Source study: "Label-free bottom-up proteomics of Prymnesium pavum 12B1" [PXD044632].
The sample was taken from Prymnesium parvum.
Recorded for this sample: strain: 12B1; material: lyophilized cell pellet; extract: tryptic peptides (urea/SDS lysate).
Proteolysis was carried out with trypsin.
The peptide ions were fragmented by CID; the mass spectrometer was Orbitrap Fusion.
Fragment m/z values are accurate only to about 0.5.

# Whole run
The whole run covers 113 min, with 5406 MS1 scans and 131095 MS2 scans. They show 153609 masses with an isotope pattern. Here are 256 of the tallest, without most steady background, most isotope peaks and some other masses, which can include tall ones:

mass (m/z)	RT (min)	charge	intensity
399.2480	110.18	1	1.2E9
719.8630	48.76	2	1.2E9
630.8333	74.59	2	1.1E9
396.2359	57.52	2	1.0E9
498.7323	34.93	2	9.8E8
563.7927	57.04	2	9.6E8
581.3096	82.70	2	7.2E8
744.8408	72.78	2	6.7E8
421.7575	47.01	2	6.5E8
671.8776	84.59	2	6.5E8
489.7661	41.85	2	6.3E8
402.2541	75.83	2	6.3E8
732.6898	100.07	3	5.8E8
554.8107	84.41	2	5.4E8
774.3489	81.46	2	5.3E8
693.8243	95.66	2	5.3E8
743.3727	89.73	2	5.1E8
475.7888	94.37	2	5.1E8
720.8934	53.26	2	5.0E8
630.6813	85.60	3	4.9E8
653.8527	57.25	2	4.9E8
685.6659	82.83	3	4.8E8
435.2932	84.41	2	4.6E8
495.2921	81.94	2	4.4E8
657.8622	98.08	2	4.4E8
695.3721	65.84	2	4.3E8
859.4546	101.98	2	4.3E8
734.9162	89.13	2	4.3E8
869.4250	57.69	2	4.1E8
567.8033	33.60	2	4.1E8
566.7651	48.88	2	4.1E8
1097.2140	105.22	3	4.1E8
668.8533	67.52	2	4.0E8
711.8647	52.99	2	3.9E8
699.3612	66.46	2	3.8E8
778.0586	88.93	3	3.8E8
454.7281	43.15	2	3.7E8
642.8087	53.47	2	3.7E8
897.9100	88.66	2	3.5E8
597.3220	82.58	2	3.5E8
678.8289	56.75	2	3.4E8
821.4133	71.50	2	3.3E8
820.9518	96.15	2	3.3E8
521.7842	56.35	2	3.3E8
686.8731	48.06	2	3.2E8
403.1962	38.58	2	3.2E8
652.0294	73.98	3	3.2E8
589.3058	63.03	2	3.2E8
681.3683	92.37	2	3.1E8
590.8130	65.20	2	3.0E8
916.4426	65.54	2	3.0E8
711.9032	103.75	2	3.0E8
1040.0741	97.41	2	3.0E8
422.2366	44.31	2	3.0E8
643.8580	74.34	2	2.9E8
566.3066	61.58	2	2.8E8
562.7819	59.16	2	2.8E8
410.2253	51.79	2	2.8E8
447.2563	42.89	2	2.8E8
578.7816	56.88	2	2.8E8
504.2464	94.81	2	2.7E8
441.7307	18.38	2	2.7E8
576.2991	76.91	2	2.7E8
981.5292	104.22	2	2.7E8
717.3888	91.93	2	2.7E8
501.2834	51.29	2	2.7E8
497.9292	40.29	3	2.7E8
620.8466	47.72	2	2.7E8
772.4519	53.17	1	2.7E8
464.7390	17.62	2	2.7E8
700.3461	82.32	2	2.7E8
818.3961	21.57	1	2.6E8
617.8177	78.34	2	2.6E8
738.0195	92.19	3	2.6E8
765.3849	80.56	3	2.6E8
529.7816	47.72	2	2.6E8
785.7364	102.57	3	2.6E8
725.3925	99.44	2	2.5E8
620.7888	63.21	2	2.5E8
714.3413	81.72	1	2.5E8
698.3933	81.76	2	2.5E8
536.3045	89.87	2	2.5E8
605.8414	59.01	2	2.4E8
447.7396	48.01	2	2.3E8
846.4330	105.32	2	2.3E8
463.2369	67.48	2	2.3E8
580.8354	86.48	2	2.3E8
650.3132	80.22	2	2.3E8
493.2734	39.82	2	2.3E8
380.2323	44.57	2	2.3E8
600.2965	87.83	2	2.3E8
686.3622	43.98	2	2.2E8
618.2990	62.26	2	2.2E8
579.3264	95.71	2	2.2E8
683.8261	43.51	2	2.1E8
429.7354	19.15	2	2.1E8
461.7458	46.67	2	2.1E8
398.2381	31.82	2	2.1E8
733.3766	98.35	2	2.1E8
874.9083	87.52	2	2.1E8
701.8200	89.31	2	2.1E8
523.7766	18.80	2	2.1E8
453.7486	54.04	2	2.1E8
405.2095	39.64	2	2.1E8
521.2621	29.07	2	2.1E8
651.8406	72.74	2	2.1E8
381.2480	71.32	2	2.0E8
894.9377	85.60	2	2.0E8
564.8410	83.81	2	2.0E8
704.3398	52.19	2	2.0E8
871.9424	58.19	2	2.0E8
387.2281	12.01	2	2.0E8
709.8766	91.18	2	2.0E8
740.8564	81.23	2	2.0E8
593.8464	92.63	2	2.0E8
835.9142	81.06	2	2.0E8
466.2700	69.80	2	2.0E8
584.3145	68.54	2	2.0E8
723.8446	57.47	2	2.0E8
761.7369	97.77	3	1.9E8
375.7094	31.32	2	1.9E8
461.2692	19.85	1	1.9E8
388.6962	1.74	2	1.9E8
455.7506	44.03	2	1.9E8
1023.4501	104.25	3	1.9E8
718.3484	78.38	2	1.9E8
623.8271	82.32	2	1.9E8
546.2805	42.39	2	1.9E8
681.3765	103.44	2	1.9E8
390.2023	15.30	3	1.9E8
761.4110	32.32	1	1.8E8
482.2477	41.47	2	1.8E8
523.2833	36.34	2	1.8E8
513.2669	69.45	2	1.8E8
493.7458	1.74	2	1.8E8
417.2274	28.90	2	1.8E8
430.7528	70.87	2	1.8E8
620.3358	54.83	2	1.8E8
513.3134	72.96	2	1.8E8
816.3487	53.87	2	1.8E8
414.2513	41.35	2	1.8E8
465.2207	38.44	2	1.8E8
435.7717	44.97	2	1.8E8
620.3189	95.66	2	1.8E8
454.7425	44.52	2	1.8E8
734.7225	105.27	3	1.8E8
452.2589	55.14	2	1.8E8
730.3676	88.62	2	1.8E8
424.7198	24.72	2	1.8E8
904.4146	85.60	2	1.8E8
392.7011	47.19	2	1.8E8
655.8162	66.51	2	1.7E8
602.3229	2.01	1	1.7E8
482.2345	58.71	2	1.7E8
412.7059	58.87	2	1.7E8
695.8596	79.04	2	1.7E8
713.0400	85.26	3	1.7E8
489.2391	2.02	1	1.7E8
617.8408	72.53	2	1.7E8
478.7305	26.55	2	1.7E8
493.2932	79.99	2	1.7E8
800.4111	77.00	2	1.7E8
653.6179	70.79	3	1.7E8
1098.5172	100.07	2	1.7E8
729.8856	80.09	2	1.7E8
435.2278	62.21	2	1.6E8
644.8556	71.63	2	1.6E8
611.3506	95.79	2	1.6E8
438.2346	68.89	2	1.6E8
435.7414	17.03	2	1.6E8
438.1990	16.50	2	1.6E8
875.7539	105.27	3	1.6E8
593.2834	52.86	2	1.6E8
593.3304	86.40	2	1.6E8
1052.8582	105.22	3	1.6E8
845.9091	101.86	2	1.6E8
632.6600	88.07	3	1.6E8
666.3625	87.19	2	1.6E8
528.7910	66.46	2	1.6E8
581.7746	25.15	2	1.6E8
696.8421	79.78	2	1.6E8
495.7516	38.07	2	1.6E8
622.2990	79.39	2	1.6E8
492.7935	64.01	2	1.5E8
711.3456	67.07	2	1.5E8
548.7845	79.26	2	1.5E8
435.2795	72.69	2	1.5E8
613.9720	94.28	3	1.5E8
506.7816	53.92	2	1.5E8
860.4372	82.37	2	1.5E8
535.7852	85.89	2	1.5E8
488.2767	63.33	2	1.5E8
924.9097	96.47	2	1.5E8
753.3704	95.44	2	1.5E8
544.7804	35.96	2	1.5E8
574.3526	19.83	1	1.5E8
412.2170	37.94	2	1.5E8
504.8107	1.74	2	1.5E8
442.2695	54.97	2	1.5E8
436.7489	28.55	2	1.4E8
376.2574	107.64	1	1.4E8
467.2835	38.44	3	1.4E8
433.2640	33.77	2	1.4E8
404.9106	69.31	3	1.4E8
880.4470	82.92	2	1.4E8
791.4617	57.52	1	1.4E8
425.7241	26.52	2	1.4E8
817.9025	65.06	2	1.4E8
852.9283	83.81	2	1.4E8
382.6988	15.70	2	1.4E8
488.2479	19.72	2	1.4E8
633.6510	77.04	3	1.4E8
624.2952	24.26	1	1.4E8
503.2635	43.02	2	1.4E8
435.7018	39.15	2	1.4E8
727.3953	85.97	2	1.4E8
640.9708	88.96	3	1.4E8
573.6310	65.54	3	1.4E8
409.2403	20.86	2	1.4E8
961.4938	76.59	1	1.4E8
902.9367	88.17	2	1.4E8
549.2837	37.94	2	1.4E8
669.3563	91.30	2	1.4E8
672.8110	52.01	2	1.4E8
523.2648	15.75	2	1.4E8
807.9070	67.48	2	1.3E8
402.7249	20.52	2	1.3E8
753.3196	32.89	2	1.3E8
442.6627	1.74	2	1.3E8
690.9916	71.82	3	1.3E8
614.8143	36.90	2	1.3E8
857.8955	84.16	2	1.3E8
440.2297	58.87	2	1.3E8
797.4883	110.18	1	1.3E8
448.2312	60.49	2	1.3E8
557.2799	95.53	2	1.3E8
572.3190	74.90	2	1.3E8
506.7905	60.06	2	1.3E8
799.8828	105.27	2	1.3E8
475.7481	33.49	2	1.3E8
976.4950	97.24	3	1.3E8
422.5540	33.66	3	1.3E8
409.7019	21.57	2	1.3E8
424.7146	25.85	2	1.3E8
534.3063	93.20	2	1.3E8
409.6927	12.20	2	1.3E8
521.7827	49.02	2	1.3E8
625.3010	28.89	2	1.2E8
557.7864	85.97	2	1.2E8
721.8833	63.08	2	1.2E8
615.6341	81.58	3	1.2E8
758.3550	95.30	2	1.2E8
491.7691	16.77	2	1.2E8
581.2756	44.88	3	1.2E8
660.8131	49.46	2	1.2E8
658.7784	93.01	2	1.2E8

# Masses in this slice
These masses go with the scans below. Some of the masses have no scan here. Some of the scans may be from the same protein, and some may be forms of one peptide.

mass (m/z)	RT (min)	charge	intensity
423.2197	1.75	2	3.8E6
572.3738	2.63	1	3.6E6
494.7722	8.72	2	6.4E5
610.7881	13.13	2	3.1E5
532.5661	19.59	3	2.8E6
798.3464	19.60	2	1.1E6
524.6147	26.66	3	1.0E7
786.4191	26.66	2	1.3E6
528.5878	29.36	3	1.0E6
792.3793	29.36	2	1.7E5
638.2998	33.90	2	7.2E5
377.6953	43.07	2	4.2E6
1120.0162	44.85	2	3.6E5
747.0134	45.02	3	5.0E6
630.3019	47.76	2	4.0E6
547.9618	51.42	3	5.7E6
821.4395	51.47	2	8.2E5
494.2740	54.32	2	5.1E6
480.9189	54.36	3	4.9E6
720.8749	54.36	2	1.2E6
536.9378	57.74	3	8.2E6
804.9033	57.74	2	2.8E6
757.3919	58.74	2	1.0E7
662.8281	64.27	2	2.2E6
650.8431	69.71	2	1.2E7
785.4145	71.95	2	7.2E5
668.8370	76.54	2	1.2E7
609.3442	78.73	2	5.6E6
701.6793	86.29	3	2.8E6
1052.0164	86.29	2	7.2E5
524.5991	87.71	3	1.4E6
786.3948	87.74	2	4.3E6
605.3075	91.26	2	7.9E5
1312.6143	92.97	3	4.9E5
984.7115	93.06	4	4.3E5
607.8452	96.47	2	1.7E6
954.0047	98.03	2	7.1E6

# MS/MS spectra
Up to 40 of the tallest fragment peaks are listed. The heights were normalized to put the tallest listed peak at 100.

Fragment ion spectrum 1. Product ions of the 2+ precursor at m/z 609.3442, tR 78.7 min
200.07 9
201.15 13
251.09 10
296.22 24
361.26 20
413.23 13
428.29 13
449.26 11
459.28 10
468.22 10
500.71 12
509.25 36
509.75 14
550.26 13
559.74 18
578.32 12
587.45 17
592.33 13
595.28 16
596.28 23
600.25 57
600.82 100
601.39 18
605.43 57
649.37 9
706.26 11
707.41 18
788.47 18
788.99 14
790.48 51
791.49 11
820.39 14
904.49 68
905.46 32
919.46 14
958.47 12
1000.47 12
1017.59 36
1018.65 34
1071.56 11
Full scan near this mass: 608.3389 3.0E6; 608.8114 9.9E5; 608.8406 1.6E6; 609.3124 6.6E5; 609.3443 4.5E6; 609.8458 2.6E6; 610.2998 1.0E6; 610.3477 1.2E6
Candidates, best first:
  VTLNGQPFTLK (confidence 99%)
From: ABC transporter domain-containing protein (AB1Y20_013293, A0AB34IN09)
Assigned peaks:
b2 201.15
b3-H2O 296.22
y3 361.26
b4 428.29
b5-NH3 468.22
y9(2+) 509.25
y10(2+) 559.74
b6-H2O 595.28
b6-NH3 596.28
prec-H2O(2+) 600.82
y5 605.43
y7 790.48
y7 13C 791.49
y8 904.49
y8 13C 905.46
b9 958.47
y9 1017.59
b10 1071.56

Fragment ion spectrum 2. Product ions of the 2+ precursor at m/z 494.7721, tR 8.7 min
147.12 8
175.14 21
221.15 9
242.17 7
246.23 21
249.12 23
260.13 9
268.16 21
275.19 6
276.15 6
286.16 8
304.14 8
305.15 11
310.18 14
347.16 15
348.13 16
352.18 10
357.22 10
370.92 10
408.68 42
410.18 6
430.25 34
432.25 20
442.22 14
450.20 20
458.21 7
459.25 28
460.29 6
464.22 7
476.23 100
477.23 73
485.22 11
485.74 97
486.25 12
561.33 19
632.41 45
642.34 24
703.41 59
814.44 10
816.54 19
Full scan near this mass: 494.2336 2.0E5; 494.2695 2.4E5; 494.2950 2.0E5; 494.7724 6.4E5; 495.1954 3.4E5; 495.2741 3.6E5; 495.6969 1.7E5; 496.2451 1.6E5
Candidates, best first:
  ATIAAEKER (confidence 99%)
From: Uncharacterized protein (AB1Y20_007492, A0AB34IVK8)
Assigned peaks:
y1 175.14
b3-H2O 268.16
y2 304.14
y6(2+) 352.18
b4 357.22
y7(2+) 408.68
b5-H2O 410.18
y3 432.25
y8(2+) 459.25
prec-H2O(2+) 485.74
y4 561.33
y5 632.41
y6 703.41
b8 814.44
y7 816.54

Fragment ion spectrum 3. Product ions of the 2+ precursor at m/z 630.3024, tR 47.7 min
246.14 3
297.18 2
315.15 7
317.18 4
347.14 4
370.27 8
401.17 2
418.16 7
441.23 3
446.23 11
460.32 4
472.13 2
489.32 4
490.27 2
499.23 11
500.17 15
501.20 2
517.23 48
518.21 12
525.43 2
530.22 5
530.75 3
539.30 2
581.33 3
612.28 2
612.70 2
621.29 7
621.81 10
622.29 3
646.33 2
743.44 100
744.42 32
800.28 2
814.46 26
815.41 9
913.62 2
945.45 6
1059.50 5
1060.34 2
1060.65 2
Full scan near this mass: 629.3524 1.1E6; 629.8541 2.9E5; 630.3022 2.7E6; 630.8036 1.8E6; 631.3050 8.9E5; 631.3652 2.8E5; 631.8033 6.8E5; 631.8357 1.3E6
Candidates, best first:
  VTNMAPGELGDR (confidence 99%)
From: ABC transporter domain-containing protein (AB1Y20_013293, A0AB34IN09)
Assigned peaks:
b3-H2O 297.18
b3 315.15
y3 347.14
a4 418.16
b4 446.23
y4 460.32
a5 489.32
b5-H2O 499.23
b5-NH3 500.17
b5-NH3 13C 501.20
b5 517.23
b5 13C 518.21
y10(2+) 530.22
prec-H2O(2+) 621.29
y7 743.44
y7 13C 744.42
b8 800.28
y8 814.46
y8 13C 815.41
y9 945.45
y10 1059.50
y10 13C 1060.34

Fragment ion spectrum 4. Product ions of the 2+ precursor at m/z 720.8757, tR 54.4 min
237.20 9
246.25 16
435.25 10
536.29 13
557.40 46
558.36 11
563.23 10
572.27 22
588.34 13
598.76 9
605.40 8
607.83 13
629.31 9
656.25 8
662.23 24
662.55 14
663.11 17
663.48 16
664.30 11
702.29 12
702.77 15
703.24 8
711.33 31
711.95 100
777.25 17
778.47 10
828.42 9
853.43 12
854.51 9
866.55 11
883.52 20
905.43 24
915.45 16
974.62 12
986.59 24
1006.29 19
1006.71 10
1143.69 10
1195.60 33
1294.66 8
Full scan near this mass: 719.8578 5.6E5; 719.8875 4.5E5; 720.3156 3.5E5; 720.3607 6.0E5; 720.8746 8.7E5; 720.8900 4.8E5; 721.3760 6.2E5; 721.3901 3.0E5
Candidates, best first:
  LLAHTGMEGVADVK (confidence 99%)
From: ABC transporter domain-containing protein (AB1Y20_013293, A0AB34IN09)
Assigned peaks:
y2 246.25
b4 435.25
b5 536.29
y11(2+) 572.27
y6 588.34
y12-H2O(2+) or b12(2+) 598.76
y12(2+) 607.83
prec-H2O(2+) 711.95
b8 853.43
y9 905.43
y11 1143.69
b12 1195.60
b13 1294.66

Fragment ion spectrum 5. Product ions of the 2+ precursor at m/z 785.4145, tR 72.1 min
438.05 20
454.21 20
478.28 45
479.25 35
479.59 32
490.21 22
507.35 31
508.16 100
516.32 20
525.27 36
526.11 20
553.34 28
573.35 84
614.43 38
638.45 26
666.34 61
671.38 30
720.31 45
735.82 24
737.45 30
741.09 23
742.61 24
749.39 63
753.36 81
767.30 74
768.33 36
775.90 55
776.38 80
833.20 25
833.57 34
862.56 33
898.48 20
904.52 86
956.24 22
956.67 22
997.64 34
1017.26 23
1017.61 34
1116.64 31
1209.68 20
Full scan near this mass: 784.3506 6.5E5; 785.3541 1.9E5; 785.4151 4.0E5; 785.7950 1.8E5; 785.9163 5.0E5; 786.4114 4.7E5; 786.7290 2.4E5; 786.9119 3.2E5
Candidates, best first:
  VPAGEVLALM(ox)GPSGAGK (confidence 99%)
From: ABC transporter domain-containing protein (AB1Y20_013293, A0AB34IN09)
Assigned peaks:
b5 454.21
y6 516.32
b6 553.34
y7 573.35
a7 638.45
b7 666.34
y8 720.31
y16(2+) 735.82
b8 737.45
prec-H2O(2+) 776.38
y9 833.57
y10 904.52
b10 997.64
y11 1017.61
y12 1116.64

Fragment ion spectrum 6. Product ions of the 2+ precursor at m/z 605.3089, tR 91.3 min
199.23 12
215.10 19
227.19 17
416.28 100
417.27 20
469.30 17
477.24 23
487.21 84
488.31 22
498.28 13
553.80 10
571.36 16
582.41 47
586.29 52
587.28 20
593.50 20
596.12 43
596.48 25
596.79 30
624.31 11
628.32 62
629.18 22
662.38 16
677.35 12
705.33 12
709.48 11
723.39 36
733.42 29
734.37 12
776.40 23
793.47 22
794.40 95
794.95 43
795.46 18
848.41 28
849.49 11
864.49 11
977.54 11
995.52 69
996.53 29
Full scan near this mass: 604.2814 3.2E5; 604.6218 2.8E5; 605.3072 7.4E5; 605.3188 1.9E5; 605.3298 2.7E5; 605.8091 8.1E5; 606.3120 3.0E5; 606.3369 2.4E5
Candidates, best first:
  LTFDFVAPDGK (confidence 99%)
From: Uncharacterized protein (AB1Y20_009717, A0AB34K2U5)
Assigned peaks:
b2 215.10
y4 416.28
y4 13C 417.27
b4 477.24
y5 487.21
y5 13C 488.31
y9(2+) 498.28
y6 586.29
y6 13C 587.28
prec-H2O(2+) 596.12
b5 624.31
b6-H2O 705.33
b6 723.39
y7 733.42
y7 13C 734.37
b7-H2O 776.40
b7 794.40
y8 848.41
y8 13C 849.49
y9 995.52
y9 13C 996.53

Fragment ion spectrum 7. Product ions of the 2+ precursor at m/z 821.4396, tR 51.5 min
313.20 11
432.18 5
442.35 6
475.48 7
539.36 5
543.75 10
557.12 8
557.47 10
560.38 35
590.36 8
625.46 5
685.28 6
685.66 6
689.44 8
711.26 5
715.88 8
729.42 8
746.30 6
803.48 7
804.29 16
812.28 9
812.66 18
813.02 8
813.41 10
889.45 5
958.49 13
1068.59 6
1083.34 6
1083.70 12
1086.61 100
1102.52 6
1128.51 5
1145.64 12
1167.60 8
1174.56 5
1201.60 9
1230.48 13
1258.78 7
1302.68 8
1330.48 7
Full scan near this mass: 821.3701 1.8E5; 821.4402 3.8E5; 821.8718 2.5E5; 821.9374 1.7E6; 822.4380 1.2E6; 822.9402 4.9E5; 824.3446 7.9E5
Candidates, best first:
  LAAQIQQEAVDAEKK (confidence 99%)
From: Uncharacterized protein (AB1Y20_007492, A0AB34IVK8)
Assigned peaks:
y4 475.48
y5 590.36
b6 625.46
y6 689.44
y13(2+) 729.42
prec-H2O(2+) 812.66
prec-NH3(2+) 813.41
y8 889.45
y10-NH3 1128.51
y10 1145.64
b11 1167.60
y11 1258.78

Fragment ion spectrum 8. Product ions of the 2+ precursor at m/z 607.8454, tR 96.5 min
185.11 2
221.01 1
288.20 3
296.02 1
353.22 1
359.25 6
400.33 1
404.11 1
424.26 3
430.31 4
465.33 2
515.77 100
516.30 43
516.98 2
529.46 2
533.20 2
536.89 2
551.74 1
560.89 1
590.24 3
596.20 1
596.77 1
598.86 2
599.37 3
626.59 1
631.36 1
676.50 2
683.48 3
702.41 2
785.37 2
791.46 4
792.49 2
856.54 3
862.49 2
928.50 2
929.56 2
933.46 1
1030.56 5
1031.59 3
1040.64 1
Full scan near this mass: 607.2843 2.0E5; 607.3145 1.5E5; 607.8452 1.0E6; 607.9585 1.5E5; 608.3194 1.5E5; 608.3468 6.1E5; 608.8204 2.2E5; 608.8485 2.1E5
Candidates, best first:
  LAPAADFVAALR (confidence 99%)
From: Indole-3-glycerol phosphate synthase (AB1Y20_009226, A0AB34K0Z5)
Assigned peaks:
y2 288.20
y3 359.25
b5 424.26
y4 430.31
y10(2+) 515.77
b8 785.37
y7 791.46
y7 13C 792.49
b9 856.54
y10 1030.56
y10 13C 1031.59
b11 1040.64

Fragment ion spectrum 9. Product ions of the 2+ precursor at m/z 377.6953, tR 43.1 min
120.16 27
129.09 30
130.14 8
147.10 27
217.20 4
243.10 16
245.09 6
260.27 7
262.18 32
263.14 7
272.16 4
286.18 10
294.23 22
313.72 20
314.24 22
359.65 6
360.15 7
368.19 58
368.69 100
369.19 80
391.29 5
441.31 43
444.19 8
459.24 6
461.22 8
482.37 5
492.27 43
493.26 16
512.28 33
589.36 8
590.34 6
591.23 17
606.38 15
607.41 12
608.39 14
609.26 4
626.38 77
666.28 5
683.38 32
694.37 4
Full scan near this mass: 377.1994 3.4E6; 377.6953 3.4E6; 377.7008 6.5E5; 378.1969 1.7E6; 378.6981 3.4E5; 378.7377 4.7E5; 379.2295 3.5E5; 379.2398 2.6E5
Candidates, best first:
  AGNAFFK (confidence 99%)
From: ABC transporter domain-containing protein (AB1Y20_013293, A0AB34IN09)
Assigned peaks:
F immonium 120.16
b2 129.09
y1 147.10
b3 243.10
a4 286.18
y2 294.23
y5(2+) 313.72
b4 314.24
prec-H2O(2+) 368.69
y3 441.31
b5-NH3 444.19
b5 461.22
y4 512.28
b6-NH3 591.23
b6 608.39
y5 626.38
y6-NH3 666.28
y6 683.38

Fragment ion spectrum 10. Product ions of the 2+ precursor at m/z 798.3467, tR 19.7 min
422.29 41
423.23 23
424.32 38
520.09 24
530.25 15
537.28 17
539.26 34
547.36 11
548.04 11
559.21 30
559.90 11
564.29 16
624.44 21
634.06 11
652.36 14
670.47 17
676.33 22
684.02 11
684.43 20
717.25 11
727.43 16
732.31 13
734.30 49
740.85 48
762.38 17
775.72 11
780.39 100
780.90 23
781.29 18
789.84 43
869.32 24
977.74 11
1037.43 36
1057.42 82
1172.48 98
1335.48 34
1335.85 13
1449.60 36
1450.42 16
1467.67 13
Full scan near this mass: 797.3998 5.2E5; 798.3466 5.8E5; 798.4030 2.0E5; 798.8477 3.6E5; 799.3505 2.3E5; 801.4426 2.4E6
Candidates, best first:
  DEASRPAGASDDYNK (confidence 99%)
From: ABC transporter domain-containing protein (AB1Y20_013293, A0AB34IN09)
Assigned peaks:
y3 424.32
y4 539.26
b5 559.21
y13(2+) 676.33
b7 727.43
y14(2+) 740.85
y8 869.32
y10 1037.43
b11 1057.42
b12 1172.48
b13 1335.48
b14 1449.60
b14 13C 1450.42

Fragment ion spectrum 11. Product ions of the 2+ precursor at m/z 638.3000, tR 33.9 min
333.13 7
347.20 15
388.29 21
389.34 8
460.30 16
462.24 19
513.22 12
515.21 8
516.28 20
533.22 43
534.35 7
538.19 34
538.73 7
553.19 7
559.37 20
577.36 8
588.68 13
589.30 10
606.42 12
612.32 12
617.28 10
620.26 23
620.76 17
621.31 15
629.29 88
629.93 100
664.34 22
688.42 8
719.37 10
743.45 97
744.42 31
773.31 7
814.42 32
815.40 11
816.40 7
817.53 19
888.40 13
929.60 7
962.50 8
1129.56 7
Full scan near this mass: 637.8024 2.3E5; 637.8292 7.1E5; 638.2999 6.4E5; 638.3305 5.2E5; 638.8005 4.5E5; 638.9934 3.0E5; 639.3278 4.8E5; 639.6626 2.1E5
Against scan 3, the neutral mass is about 16.00 Da heavier. Shared peaks include scan 3's y3, y4, y7 and y8. Shifted by that mass, divided by the ion's charge: scan 3's b4 to 462.24, b5 to 533.22, b8 to 816.40, y10(2+) to 538.19.
Candidates, best first:
  VTNM(ox)APGELGDR (confidence 99%)
From: ABC transporter domain-containing protein (AB1Y20_013293, A0AB34IN09)
Assigned peaks:
y3 347.20
y4 460.30
b4 462.24
b5-H2O 515.21
b5-NH3 516.28
b5 533.22
b5 13C 534.35
y10(2+) 538.19
y5 589.30
b6-H2O 612.32
prec-H2O(2+) 629.29
y7 743.45
y7 13C 744.42
y8 814.42
y8 13C 815.40
b8 816.40
b9 929.60

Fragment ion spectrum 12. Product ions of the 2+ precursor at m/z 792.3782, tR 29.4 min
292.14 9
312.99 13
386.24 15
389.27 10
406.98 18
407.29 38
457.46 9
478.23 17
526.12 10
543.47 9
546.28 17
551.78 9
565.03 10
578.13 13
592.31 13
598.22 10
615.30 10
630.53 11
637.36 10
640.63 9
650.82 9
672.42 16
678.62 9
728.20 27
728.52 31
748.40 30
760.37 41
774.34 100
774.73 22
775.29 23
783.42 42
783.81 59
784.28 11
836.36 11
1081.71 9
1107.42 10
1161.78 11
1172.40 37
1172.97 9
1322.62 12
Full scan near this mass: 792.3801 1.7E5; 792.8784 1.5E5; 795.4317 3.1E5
Candidates, best first:
  LQAVGAAM(ox)DHAAQER (confidence 90%)
From: Uncharacterized protein (AB1Y20_007492, A0AB34IVK8)
Assigned peaks:
b3 312.99
prec-H2O(2+) 783.81
b11 1081.71
y11 1172.40

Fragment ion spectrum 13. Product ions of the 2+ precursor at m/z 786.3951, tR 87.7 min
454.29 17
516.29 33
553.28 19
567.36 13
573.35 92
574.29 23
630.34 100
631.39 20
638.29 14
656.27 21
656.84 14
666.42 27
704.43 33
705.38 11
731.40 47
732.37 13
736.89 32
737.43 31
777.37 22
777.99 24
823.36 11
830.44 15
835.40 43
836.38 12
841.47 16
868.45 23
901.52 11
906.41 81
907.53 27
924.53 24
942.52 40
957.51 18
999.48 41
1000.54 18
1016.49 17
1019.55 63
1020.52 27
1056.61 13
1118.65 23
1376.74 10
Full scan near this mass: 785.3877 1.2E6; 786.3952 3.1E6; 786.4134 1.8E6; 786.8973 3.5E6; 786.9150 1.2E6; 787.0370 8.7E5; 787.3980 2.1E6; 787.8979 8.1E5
Candidates, best first:
  VPAGEVLAMMGPSGAGK (confidence 99%)
From: ABC transporter domain-containing protein (AB1Y20_013293, A0AB34IN09)
Assigned peaks:
b5 454.29
y6 516.29
b6 553.28
y7 573.35
y7 13C 574.29
b7 666.42
y8 704.43
y8 13C 705.38
y16(2+) 736.89
b8 737.43
prec-H2O(2+) 777.37
y9 835.40
y9 13C 836.38
b9 868.45
y10 906.41
y10 13C 907.53
b10 999.48
b10 13C 1000.54
y11 1019.55
y11 13C 1020.52
b11 1056.61
y12 1118.65

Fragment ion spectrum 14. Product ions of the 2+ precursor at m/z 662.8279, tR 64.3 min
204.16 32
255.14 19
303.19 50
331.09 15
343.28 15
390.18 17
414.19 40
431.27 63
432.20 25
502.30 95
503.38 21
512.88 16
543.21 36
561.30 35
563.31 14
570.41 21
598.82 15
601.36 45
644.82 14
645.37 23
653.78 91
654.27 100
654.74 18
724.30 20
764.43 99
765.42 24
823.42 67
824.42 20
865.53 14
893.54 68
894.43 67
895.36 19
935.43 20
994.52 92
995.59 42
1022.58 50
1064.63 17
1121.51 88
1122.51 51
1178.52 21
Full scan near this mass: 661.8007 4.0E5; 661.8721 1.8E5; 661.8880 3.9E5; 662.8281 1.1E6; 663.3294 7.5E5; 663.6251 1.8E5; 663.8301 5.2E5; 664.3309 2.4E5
Candidates, best first:
  AGAMTEYVAQVGK (confidence 99%)
From: ABC transporter domain-containing protein (AB1Y20_013293, A0AB34IN09)
Assigned peaks:
y2 204.16
y3 303.19
b4 331.09
b5-H2O 414.19
y4 431.27
b5 432.20
y5 502.30
y5 13C 503.38
b6-H2O 543.21
b6 561.30
y10(2+) 563.31
y11(2+) 598.82
y6 601.36
prec-H2O(2+) 654.27
b7 724.30
y7 764.43
y7 13C 765.42
b8 823.42
b8 13C 824.42
y8 893.54
y9 994.52
y9 13C 995.59
b10 1022.58
b11 1121.51
b11 13C 1122.51
b12 1178.52

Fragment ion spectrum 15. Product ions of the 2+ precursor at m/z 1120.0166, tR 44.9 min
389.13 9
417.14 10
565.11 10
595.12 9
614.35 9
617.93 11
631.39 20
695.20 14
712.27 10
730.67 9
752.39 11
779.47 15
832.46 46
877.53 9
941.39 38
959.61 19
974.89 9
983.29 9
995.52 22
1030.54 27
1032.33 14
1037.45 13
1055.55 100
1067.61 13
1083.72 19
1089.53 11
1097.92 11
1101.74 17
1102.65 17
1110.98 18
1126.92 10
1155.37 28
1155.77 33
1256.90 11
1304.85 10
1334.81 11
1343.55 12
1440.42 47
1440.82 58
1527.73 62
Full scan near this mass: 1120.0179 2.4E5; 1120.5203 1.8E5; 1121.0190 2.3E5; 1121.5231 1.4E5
Candidates, best first:
  ESGNNPISPSTPPEHASAYQR (confidence 90%)
From: Uncharacterized protein (AB1Y20_007492, A0AB34IVK8)
Assigned peaks:
y6 or b7-NH3 695.20
b7 712.27
y7 832.46
b10 983.29
y20(2+) 1055.55
prec-H2O(2+) 1110.98
y10 1155.77
y12 1343.55
y13 1440.82
y14 1527.73

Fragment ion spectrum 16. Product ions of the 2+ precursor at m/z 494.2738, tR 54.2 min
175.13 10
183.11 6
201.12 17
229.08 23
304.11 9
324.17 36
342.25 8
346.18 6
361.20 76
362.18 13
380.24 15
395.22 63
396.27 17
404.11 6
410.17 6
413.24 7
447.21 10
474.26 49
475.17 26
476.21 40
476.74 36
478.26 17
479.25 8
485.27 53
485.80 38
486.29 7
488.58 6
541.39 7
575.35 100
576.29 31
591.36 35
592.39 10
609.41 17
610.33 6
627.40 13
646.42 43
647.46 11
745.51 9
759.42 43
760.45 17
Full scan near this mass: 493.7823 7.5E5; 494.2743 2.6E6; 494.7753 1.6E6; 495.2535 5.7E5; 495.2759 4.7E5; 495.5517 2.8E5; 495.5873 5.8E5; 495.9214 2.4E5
Candidates, best first:
  EVLATLGER (confidence 99%)
From: ABC transporter domain-containing protein (AB1Y20_013293, A0AB34IN09)
Assigned peaks:
y1 175.13
a2 201.12
b2 229.08
y2 304.11
b3-H2O or y6(2+) 324.17
b3 342.25
y3 361.20
y3 13C 362.18
y7(2+) 380.24
b4-H2O 395.22
b4-H2O 13C 396.27
b4 413.24
y4 474.26
prec-H2O(2+) 485.27
y5 575.35
y5 13C 576.29
b6-H2O 609.41
b6-H2O 13C 610.33
b6 627.40
y6 646.42
y6 13C 647.46
y7 759.42
y7 13C 760.45

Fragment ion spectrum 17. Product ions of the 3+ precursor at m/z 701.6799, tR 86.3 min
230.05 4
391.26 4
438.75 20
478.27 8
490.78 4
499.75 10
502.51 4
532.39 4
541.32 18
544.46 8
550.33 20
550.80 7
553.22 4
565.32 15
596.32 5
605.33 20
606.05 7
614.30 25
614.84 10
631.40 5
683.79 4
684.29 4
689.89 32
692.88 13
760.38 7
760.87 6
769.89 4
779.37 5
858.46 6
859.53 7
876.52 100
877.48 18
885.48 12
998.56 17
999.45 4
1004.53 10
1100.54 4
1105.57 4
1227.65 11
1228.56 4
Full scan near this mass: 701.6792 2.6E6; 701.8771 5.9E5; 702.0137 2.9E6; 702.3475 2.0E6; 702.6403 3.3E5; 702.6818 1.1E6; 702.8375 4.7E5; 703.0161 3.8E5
Candidates, best first:
  EHLDFATALTQPTLSSSER (confidence 90%)
From: ABC transporter domain-containing protein (AB1Y20_013293, A0AB34IN09)
Assigned peaks:
y3 391.26
y8(2+) 438.75
y4 478.27
b9-H2O(2+) 490.78
b9(2+) 499.75
b10-H2O(2+) 541.32
y10-H2O(2+) 544.46
b10(2+) 550.33
y10(2+) 553.22
y5 565.32
b11-H2O(2+) 605.33
b11(2+) or a5 614.30
b14-H2O(2+) 760.87
b14(2+) 769.89
y7 779.37
y8-H2O 858.46
y8-NH3 859.53
y8 876.52
y8 13C 877.48
b8 885.48
b9 998.56
b9 13C 999.45
y9 1004.53
y10 1105.57
b11 1227.65
b11 13C 1228.56

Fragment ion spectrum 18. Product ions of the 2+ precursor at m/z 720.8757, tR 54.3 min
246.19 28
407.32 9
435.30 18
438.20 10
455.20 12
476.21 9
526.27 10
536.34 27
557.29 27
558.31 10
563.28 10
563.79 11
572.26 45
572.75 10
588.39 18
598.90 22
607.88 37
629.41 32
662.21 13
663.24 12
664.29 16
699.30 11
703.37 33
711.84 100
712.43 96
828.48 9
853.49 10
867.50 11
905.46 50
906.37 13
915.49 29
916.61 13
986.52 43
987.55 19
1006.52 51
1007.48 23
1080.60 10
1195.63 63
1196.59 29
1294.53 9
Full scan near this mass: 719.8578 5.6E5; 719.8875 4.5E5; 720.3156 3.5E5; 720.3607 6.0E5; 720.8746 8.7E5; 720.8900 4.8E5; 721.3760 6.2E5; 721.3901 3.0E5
Same precursor as scan 4 and at about the same time. Recurring here: that scan's b8, b12, b13, y2, y6, y9, y11(2+) and y12(2+).
Candidates, best first:
  LLAHTGMEGVADVK (confidence 99%)
From: ABC transporter domain-containing protein (AB1Y20_013293, A0AB34IN09)
Assigned peaks:
y2 246.19
a4 407.32
b4 435.30
b5 536.34
y11-H2O(2+) 563.28
y11(2+) 572.26
y6 588.39
y12(2+) 607.88
y13(2+) 664.29
y7-H2O 699.30
prec-H2O(2+) 711.84
b8 853.49
y9 905.46
y9 13C 906.37
y10 1006.52
y10 13C 1007.48
b11 1080.60
b12 1195.63
b13 1294.53

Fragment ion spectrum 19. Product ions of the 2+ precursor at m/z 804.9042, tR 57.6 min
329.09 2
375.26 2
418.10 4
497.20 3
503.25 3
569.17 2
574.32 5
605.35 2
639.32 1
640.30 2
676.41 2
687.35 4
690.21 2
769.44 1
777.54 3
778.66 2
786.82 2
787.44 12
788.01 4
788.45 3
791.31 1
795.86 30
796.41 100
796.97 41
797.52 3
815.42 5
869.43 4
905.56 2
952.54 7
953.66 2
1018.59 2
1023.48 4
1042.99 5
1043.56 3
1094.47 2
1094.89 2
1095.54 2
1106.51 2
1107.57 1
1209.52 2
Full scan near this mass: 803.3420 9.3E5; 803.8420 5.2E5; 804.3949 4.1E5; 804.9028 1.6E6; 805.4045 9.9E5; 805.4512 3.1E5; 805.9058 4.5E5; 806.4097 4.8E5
Candidates, best first:
  QTAVDAAHQLAQAER (confidence 99%)
From: Uncharacterized protein (AB1Y20_007492, A0AB34IVK8)
Assigned peaks:
y3 375.26
b5-H2O 497.20
y4 503.25
y5 574.32
b7-H2O 639.32
b7-NH3 640.30
y6 687.35
prec-H2O(2+) 795.86
y7 815.42
y8 952.54
y8 13C 953.66
y9 1023.48
y10 1094.47
b11 1106.51
y11 1209.52

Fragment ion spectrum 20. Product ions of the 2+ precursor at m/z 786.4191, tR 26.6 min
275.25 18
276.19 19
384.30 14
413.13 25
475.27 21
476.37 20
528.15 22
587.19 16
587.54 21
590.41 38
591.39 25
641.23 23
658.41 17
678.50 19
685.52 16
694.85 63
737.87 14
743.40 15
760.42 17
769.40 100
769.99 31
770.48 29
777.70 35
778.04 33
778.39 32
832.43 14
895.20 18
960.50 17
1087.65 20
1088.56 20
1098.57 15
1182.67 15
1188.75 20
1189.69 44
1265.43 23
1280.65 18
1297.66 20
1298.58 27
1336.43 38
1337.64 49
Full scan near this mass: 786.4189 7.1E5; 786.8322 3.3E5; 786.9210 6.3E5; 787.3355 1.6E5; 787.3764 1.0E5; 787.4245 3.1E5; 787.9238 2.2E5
Candidates, best first:
  LAAQTQQAAVDAEKK (confidence 99%)
From: Uncharacterized protein (AB1Y20_007492, A0AB34IVK8)
Assigned peaks:
y2 275.25
b4 384.30
y4 475.27
y5 590.41
y13-H2O(2+) 685.52
y13(2+) 694.85
y7-NH3 743.40
y7 760.42
prec-H2O(2+) 777.70
prec-NH3(2+) 778.39
y10 1087.65
y11 1188.75
b13-NH3 1280.65
b13 1297.66

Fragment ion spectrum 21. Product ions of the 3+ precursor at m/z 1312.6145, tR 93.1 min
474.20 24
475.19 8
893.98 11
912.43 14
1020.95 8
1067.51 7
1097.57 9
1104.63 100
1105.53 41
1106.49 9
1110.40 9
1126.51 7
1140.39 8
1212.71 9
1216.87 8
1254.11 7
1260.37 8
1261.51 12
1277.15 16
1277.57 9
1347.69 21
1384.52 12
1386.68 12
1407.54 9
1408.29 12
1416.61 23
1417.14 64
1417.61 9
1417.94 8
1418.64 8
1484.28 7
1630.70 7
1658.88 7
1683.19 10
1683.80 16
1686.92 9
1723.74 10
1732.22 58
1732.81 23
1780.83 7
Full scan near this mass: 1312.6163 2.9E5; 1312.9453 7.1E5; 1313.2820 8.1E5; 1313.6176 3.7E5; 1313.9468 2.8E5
Candidates, best first:
  GNNVDAPDQQASSVFQFGEASTPVAASRPPPPGGQPPSSS (confidence 90%)
From: Uncharacterized protein (AB1Y20_007492, A0AB34IVK8)
Assigned peaks:
y5 474.20
y5 13C 475.19
y19(2+) 893.98
y12 1104.63
y12 13C 1105.53
b11 1110.40
y26(2+) 1277.15
y14 1347.69
b28-H2O(2+) 1407.54
b28(2+) 1417.14
y34(2+) 1683.80
b35(2+) 1732.22
b36(2+) 1780.83

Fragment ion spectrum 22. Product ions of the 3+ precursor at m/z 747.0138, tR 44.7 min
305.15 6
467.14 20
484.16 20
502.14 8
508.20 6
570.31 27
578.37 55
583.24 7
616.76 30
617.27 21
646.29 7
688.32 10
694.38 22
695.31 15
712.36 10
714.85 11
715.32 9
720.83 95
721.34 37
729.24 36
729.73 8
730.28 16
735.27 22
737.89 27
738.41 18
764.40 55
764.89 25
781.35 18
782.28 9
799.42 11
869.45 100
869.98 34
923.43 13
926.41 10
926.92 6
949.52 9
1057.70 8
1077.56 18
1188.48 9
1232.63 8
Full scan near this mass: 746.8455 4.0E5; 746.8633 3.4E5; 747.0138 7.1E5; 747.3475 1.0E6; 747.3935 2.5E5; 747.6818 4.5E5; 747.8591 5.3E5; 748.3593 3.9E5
Candidates, best first:
  ESGNNPISPSTPPEHASAYQR (confidence 90%)
From: Uncharacterized protein (AB1Y20_007492, A0AB34IVK8)
Assigned peaks:
b5-H2O 484.16
b5 502.14
y10(2+) 578.37
b7-H2O 694.38
b7 712.36
y13(2+) 720.83
y14(2+) 764.40
b8-H2O 781.35
b8-H2O 13C 782.28
b8 799.42
y16(2+) 869.45
y17(2+) 926.41

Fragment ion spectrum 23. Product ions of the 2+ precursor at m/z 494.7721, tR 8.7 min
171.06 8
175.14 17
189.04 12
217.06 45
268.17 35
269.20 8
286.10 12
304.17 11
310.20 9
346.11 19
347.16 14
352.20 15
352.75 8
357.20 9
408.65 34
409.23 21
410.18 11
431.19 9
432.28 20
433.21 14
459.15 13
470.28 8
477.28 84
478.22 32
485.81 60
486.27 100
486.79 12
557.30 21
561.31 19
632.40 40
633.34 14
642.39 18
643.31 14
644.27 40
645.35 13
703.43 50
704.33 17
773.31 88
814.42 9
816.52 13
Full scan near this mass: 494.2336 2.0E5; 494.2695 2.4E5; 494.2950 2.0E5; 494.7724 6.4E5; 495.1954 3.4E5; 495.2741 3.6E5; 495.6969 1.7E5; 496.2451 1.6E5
The same precursor as scan 2 and at about the same time. Shared peaks include that scan's y2, y3, y4, y5, y6, y6(2+), y7 and y7(2+).
Candidates, best first:
  ATIAAEKER (confidence 99%)
From: Uncharacterized protein (AB1Y20_007492, A0AB34IVK8)
Assigned peaks:
y1 175.14
b3-H2O 268.17
b3 286.10
y2 304.17
y6(2+) 352.20
b4 357.20
y7(2+) 408.65
y3 432.28
prec-H2O(2+) 486.27
b6 557.30
y4 561.31
y5 632.40
y5 13C 633.34
y6 703.43
y6 13C 704.33
b8 814.42
y7 816.52

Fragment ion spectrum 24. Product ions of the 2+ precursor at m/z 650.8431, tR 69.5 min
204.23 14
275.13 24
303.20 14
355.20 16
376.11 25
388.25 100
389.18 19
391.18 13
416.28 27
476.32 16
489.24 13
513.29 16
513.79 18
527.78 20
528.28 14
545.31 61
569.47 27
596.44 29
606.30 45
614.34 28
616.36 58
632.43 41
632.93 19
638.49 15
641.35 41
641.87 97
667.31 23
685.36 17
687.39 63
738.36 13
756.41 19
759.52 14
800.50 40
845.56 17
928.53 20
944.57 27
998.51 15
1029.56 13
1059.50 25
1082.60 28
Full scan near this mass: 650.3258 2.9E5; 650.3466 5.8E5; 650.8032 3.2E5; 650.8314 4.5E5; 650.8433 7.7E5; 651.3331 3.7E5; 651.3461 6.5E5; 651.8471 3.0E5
Candidates, best first:
  EAATQLAAELQR (confidence 99%)
From: Uncharacterized protein (AB1Y20_007492, A0AB34IVK8)
Assigned peaks:
y2 303.20
b4-H2O 355.20
y3 416.28
y4-NH3 528.28
y4 545.31
b6 614.34
y5 616.36
prec-H2O(2+) 641.87
b7-H2O 667.31
b7 685.36
y6 687.39
b8-H2O 738.36
b8 756.41
y7 800.50
y8 928.53
b10 998.51
y9 1029.56
y10-H2O 1082.60

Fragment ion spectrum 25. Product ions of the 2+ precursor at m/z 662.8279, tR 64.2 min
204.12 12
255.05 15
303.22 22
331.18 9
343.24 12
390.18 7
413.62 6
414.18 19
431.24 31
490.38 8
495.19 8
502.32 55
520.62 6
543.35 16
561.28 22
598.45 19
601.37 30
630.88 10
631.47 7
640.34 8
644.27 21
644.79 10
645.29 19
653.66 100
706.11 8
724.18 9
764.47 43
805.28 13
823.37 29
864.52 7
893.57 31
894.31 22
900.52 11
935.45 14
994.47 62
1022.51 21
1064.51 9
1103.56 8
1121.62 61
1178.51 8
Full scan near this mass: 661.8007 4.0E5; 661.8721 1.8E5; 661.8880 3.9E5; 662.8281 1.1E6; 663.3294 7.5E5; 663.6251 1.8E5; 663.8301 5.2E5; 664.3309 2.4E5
The same precursor as scan 14 and at about the same time. The peaks in common include scan 14's y2, y3, y4, y5, y6, y7, y8 and y9.
Candidates, best first:
  AGAMTEYVAQVGK (confidence 99%)
From: ABC transporter domain-containing protein (AB1Y20_013293, A0AB34IN09)
Assigned peaks:
y2 204.12
y3 303.22
b4 331.18
b5-H2O 414.18
y4 431.24
y5 502.32
b6 561.28
y6 601.37
prec-H2O(2+) 653.66
b7 724.18
y7 764.47
b8-H2O 805.28
b8 823.37
y8 893.57
b9 894.31
y9 994.47
b10 1022.51
b11-H2O 1103.56
b11 1121.62
b12 1178.51

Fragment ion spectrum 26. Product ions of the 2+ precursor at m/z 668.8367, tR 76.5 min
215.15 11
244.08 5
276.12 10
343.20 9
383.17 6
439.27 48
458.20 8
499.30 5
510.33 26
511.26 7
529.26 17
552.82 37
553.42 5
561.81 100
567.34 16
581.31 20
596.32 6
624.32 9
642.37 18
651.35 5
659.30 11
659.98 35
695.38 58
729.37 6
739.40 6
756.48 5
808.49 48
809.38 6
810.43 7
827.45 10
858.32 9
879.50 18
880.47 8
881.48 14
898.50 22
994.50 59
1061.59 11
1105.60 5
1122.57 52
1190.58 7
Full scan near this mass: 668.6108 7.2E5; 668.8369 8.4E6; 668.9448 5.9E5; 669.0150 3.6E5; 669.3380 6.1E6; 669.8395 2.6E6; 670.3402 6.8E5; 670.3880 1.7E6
Candidates, best first:
  TLQDALNAAYEK (confidence 99%)
From: Uncharacterized protein (AB1Y20_007492, A0AB34IVK8)
Assigned peaks:
b2 215.15
y2 276.12
b3 343.20
y3 439.27
b4 458.20
y4 510.33
b5 529.26
y10-H2O(2+) 552.82
y10(2+) 561.81
y5 581.31
b6-H2O 624.32
b6 642.37
prec-H2O(2+) 659.98
y6 695.38
b7-NH3 739.40
b7 756.48
y7 808.49
b8-NH3 810.43
b8 827.45
y8 879.50
b9-NH3 881.48
b9 898.50
y9 994.50
b10 1061.59
y10-NH3 1105.60
y10 1122.57
b11 1190.58

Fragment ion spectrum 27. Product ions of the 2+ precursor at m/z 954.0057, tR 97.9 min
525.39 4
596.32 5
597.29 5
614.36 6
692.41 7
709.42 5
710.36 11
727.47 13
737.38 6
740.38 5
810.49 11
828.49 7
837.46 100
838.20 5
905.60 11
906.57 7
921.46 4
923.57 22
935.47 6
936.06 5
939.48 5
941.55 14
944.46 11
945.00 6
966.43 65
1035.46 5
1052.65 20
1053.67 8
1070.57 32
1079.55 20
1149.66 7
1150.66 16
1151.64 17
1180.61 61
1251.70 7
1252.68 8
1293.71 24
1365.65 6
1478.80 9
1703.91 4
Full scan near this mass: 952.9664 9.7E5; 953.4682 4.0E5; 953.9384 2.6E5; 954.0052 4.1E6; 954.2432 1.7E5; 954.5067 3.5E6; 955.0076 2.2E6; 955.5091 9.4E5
Candidates, best first:
  TTLLNAITLEPSGGTAYGK (confidence 99%)
From: ABC transporter domain-containing protein (AB1Y20_013293, A0AB34IN09)
Assigned peaks:
b5-H2O 525.39
b6 614.36
b7-H2O 709.42
b7-NH3 710.36
b7 727.47
y8 740.38
b8-H2O 810.49
b8 828.49
y9 837.46
b9-H2O 923.57
b9 941.55
prec-H2O(2+) 945.00
y10 966.43
b10-H2O 1052.65
b10 1070.57
y11 1079.55
b11-H2O 1149.66
b11-NH3 1150.66
y12 1180.61
y13 1293.71
y15 1478.80
b17 1703.91

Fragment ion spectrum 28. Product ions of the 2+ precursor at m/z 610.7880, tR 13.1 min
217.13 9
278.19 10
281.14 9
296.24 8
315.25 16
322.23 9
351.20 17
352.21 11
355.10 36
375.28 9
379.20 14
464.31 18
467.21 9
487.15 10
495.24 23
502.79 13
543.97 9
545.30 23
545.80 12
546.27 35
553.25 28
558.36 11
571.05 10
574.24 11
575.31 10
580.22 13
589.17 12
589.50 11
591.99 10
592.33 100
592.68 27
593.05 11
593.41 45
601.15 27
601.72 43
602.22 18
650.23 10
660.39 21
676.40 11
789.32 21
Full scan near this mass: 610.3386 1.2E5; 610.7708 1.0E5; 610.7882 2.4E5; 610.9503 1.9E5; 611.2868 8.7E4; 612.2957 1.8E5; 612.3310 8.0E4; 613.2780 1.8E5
Candidates, best first:
  DTSKEDAVAER (confidence 99%)
From: Uncharacterized protein (AB1Y20_004032, A0AB34J8I4)
Assigned peaks:
b2 217.13
y3 375.28
y9(2+) 502.79
y5 545.30
prec-H2O(2+) 601.72
y6 660.39
b6 676.40
y7 789.32

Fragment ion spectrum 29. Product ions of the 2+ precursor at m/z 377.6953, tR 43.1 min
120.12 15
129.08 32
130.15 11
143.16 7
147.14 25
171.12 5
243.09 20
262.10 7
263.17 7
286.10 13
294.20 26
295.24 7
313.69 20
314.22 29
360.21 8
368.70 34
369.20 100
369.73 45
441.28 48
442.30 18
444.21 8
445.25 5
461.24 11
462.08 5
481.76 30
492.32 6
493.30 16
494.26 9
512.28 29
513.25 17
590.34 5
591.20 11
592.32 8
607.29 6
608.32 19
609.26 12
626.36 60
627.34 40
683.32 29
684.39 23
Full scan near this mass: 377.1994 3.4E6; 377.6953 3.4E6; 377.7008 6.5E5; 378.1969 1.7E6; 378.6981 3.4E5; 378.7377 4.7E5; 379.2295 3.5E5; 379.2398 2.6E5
The same precursor as scan 9 and at about the same time. Recurring here: scan 9's b6, y1, y2, y3, y4, y5, y5(2+) and y6.
Candidates, best first:
  AGNAFFK (confidence 99%)
From: ABC transporter domain-containing protein (AB1Y20_013293, A0AB34IN09)
Assigned peaks:
F immonium 120.12
b2 129.08
y1 147.14
b3 243.09
y2 294.20
y5(2+) 313.69
b4 314.22
prec-H2O(2+) 368.70
y3 441.28
y3 13C 442.30
b5-NH3 444.21
b5 461.24
b5 13C 462.08
y4 512.28
b6-H2O 590.34
b6-NH3 591.20
b6 608.32
y5 626.36
y6 683.32

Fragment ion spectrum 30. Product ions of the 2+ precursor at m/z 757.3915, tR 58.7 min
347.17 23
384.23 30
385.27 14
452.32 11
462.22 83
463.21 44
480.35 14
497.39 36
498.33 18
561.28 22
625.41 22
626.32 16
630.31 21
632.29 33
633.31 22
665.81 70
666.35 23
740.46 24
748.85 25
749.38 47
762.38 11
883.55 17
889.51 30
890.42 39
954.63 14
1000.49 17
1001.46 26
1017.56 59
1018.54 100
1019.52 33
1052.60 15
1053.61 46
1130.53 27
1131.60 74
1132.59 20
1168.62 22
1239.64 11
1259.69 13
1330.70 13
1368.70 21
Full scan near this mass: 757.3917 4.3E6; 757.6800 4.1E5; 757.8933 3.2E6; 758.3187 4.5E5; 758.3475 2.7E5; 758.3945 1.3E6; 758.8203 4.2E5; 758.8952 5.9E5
Against scan 7, the neutral mass is about 128.10 Da lighter. Shared peaks include scan 7's b6. Moved by the same mass: that scan's y4 to 347.17 (y3 here), y5 to 462.22 (y4 here), y6 to 561.28 (y5 here), y10 to 1017.56 (y9 here), y11 to 1130.53 (y10 here).
Candidates, best first:
  LAAQIQQEAVDAEK (confidence 99%)
From: Uncharacterized protein (AB1Y20_007492, A0AB34IVK8)
Assigned peaks:
y3 347.17
b4 384.23
y4 462.22
b5-NH3 480.35
b5 497.39
y5 561.28
b6 625.41
y11(2+) 630.31
y6 632.29
y12(2+) 665.81
prec-NH3(2+) 749.38
y8 889.51
y9-NH3 1000.49
y9 1017.56
b10 1052.60
y10 1130.53

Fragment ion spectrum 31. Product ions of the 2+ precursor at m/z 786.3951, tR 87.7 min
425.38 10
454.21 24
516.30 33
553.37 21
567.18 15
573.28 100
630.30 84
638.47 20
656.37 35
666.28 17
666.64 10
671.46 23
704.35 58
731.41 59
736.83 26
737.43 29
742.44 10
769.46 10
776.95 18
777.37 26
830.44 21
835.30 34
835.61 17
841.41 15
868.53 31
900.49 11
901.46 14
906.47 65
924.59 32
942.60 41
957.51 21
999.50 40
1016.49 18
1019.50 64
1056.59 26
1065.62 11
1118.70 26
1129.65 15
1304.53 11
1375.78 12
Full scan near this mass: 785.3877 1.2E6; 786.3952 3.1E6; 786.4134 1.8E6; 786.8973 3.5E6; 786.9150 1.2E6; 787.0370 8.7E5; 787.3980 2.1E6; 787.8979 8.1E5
The same precursor as scan 13 and at about the same time. Recurring here: that scan's y6, y7, y8, y9, y10, y11, y12 and y16(2+).
Candidates, best first:
  VPAGEVLAMMGPSGAGK (confidence 99%)
From: ABC transporter domain-containing protein (AB1Y20_013293, A0AB34IN09)
Assigned peaks:
b5 454.21
y6 516.30
b6 553.37
y7 573.28
a7 638.47
b7 666.28
y8 704.35
y16(2+) 736.83
b8 737.43
prec-H2O(2+) 777.37
y9 835.30
b9 868.53
y10 906.47
b10 999.50
y11 1019.50
b11 1056.59
y12 1118.70
y14 1304.53
y15 1375.78

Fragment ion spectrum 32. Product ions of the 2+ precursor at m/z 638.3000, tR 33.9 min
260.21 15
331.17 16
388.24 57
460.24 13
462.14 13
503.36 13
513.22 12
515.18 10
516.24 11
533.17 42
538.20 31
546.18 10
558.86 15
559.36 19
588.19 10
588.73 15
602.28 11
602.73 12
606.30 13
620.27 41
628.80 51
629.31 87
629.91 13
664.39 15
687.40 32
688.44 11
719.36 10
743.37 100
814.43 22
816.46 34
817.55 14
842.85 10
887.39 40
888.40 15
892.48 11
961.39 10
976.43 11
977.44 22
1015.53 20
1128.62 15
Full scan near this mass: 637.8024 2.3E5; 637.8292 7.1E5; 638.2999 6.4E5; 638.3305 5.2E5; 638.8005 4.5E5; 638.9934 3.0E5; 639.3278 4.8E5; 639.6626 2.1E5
The same precursor as scan 11 and at about the same time. Recurring here: scan 11's b4, b5, b8, y4, y7, y8 and y10(2+).
Candidates, best first:
  VTNM(ox)APGELGDR (confidence 99%)
From: ABC transporter domain-containing protein (AB1Y20_013293, A0AB34IN09)
Assigned peaks:
y4 460.24
b4 462.14
b5-H2O 515.18
b5-NH3 516.24
b5 533.17
y10(2+) 538.20
y11(2+) 588.73
a6 602.28
prec-H2O(2+) 629.31
b7 687.40
b7 13C 688.44
y7 743.37
y8 814.43
b8 816.46
b8 13C 817.55
y9 961.39

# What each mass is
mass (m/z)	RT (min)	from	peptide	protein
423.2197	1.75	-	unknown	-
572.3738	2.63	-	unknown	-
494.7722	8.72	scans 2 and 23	ATIAAEKER	Uncharacterized protein (A0AB34IVK8)
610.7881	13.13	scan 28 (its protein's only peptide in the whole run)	DTSKEDAVAER	Uncharacterized protein (A0AB34J8I4) (rests on one peptide)
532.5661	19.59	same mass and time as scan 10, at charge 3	DEASRPAGASDDYNK	ABC transporter domain-containing protein (A0AB34IN09)
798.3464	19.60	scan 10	DEASRPAGASDDYNK	ABC transporter domain-containing protein (A0AB34IN09)
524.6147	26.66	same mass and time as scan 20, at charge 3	LAAQTQQAAVDAEKK	Uncharacterized protein (A0AB34IVK8)
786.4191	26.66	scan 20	LAAQTQQAAVDAEKK	Uncharacterized protein (A0AB34IVK8)
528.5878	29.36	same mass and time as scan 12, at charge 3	LQAVGAAM(ox)DHAAQER	Uncharacterized protein (A0AB34IVK8)
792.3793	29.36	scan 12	LQAVGAAM(ox)DHAAQER	Uncharacterized protein (A0AB34IVK8)
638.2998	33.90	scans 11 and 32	VTNM(ox)APGELGDR	ABC transporter domain-containing protein (A0AB34IN09)
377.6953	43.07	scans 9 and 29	AGNAFFK	ABC transporter domain-containing protein (A0AB34IN09)
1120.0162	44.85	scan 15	ESGNNPISPSTPPEHASAYQR	Uncharacterized protein (A0AB34IVK8)
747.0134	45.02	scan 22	ESGNNPISPSTPPEHASAYQR	Uncharacterized protein (A0AB34IVK8)
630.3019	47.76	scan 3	VTNMAPGELGDR	ABC transporter domain-containing protein (A0AB34IN09)
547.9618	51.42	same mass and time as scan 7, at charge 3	LAAQIQQEAVDAEKK	Uncharacterized protein (A0AB34IVK8)
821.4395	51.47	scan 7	LAAQIQQEAVDAEKK	Uncharacterized protein (A0AB34IVK8)
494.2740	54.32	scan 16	EVLATLGER	ABC transporter domain-containing protein (A0AB34IN09)
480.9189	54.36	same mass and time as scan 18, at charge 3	LLAHTGMEGVADVK	ABC transporter domain-containing protein (A0AB34IN09)
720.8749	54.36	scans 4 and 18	LLAHTGMEGVADVK	ABC transporter domain-containing protein (A0AB34IN09)
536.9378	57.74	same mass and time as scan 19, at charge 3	QTAVDAAHQLAQAER	Uncharacterized protein (A0AB34IVK8)
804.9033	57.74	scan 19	QTAVDAAHQLAQAER	Uncharacterized protein (A0AB34IVK8)
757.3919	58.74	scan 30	LAAQIQQEAVDAEK	Uncharacterized protein (A0AB34IVK8)
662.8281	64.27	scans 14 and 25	AGAMTEYVAQVGK	ABC transporter domain-containing protein (A0AB34IN09)
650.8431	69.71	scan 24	EAATQLAAELQR	Uncharacterized protein (A0AB34IVK8)
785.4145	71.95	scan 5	VPAGEVLALM(ox)GPSGAGK	ABC transporter domain-containing protein (A0AB34IN09)
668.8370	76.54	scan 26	TLQDALNAAYEK	Uncharacterized protein (A0AB34IVK8)
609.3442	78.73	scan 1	VTLNGQPFTLK	ABC transporter domain-containing protein (A0AB34IN09)
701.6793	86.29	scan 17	EHLDFATALTQPTLSSSER	ABC transporter domain-containing protein (A0AB34IN09)
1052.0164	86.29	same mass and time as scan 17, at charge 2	EHLDFATALTQPTLSSSER	ABC transporter domain-containing protein (A0AB34IN09)
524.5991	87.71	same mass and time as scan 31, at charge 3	VPAGEVLAMMGPSGAGK	ABC transporter domain-containing protein (A0AB34IN09)
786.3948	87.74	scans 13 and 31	VPAGEVLAMMGPSGAGK	ABC transporter domain-containing protein (A0AB34IN09)
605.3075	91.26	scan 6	LTFDFVAPDGK	Uncharacterized protein (A0AB34K2U5)
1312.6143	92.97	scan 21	GNNVDAPDQQASSVFQFGEASTPVAASRPPPPGGQPPSSS	Uncharacterized protein (A0AB34IVK8)
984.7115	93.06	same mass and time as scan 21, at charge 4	GNNVDAPDQQASSVFQFGEASTPVAASRPPPPGGQPPSSS	Uncharacterized protein (A0AB34IVK8)
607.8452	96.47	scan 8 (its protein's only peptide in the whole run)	LAPAADFVAALR	Indole-3-glycerol phosphate synthase (A0AB34K0Z5) (rests on one peptide)
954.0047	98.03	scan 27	TTLLNAITLEPSGGTAYGK	ABC transporter domain-containing protein (A0AB34IN09)

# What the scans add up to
- Scans 1, 3, 4, 5, 9, 10, 11, 13, 14, 16, 17, 18, 25, 27, 29, 31 and 32: 11 peptides of ABC transporter domain-containing protein (AB1Y20_013293, A0AB34IN09). These scans cover residues 29-64, 98-116, 123-136, 282-293, 553-561, 672-688, 708-718, 780-786, 873-885 and 1274-1288 of its 1292 residues.
- Scans 2, 7, 12, 15, 19, 20, 21, 22, 23, 24, 26 and 30: 10 peptides of Uncharacterized protein (AB1Y20_007492, A0AB34IVK8). These scans cover residues 508-519, 547-558, 575-589, 601-615, 621-635, 647-661, 670-678, 852-872 and 877-916 of its 916 residues.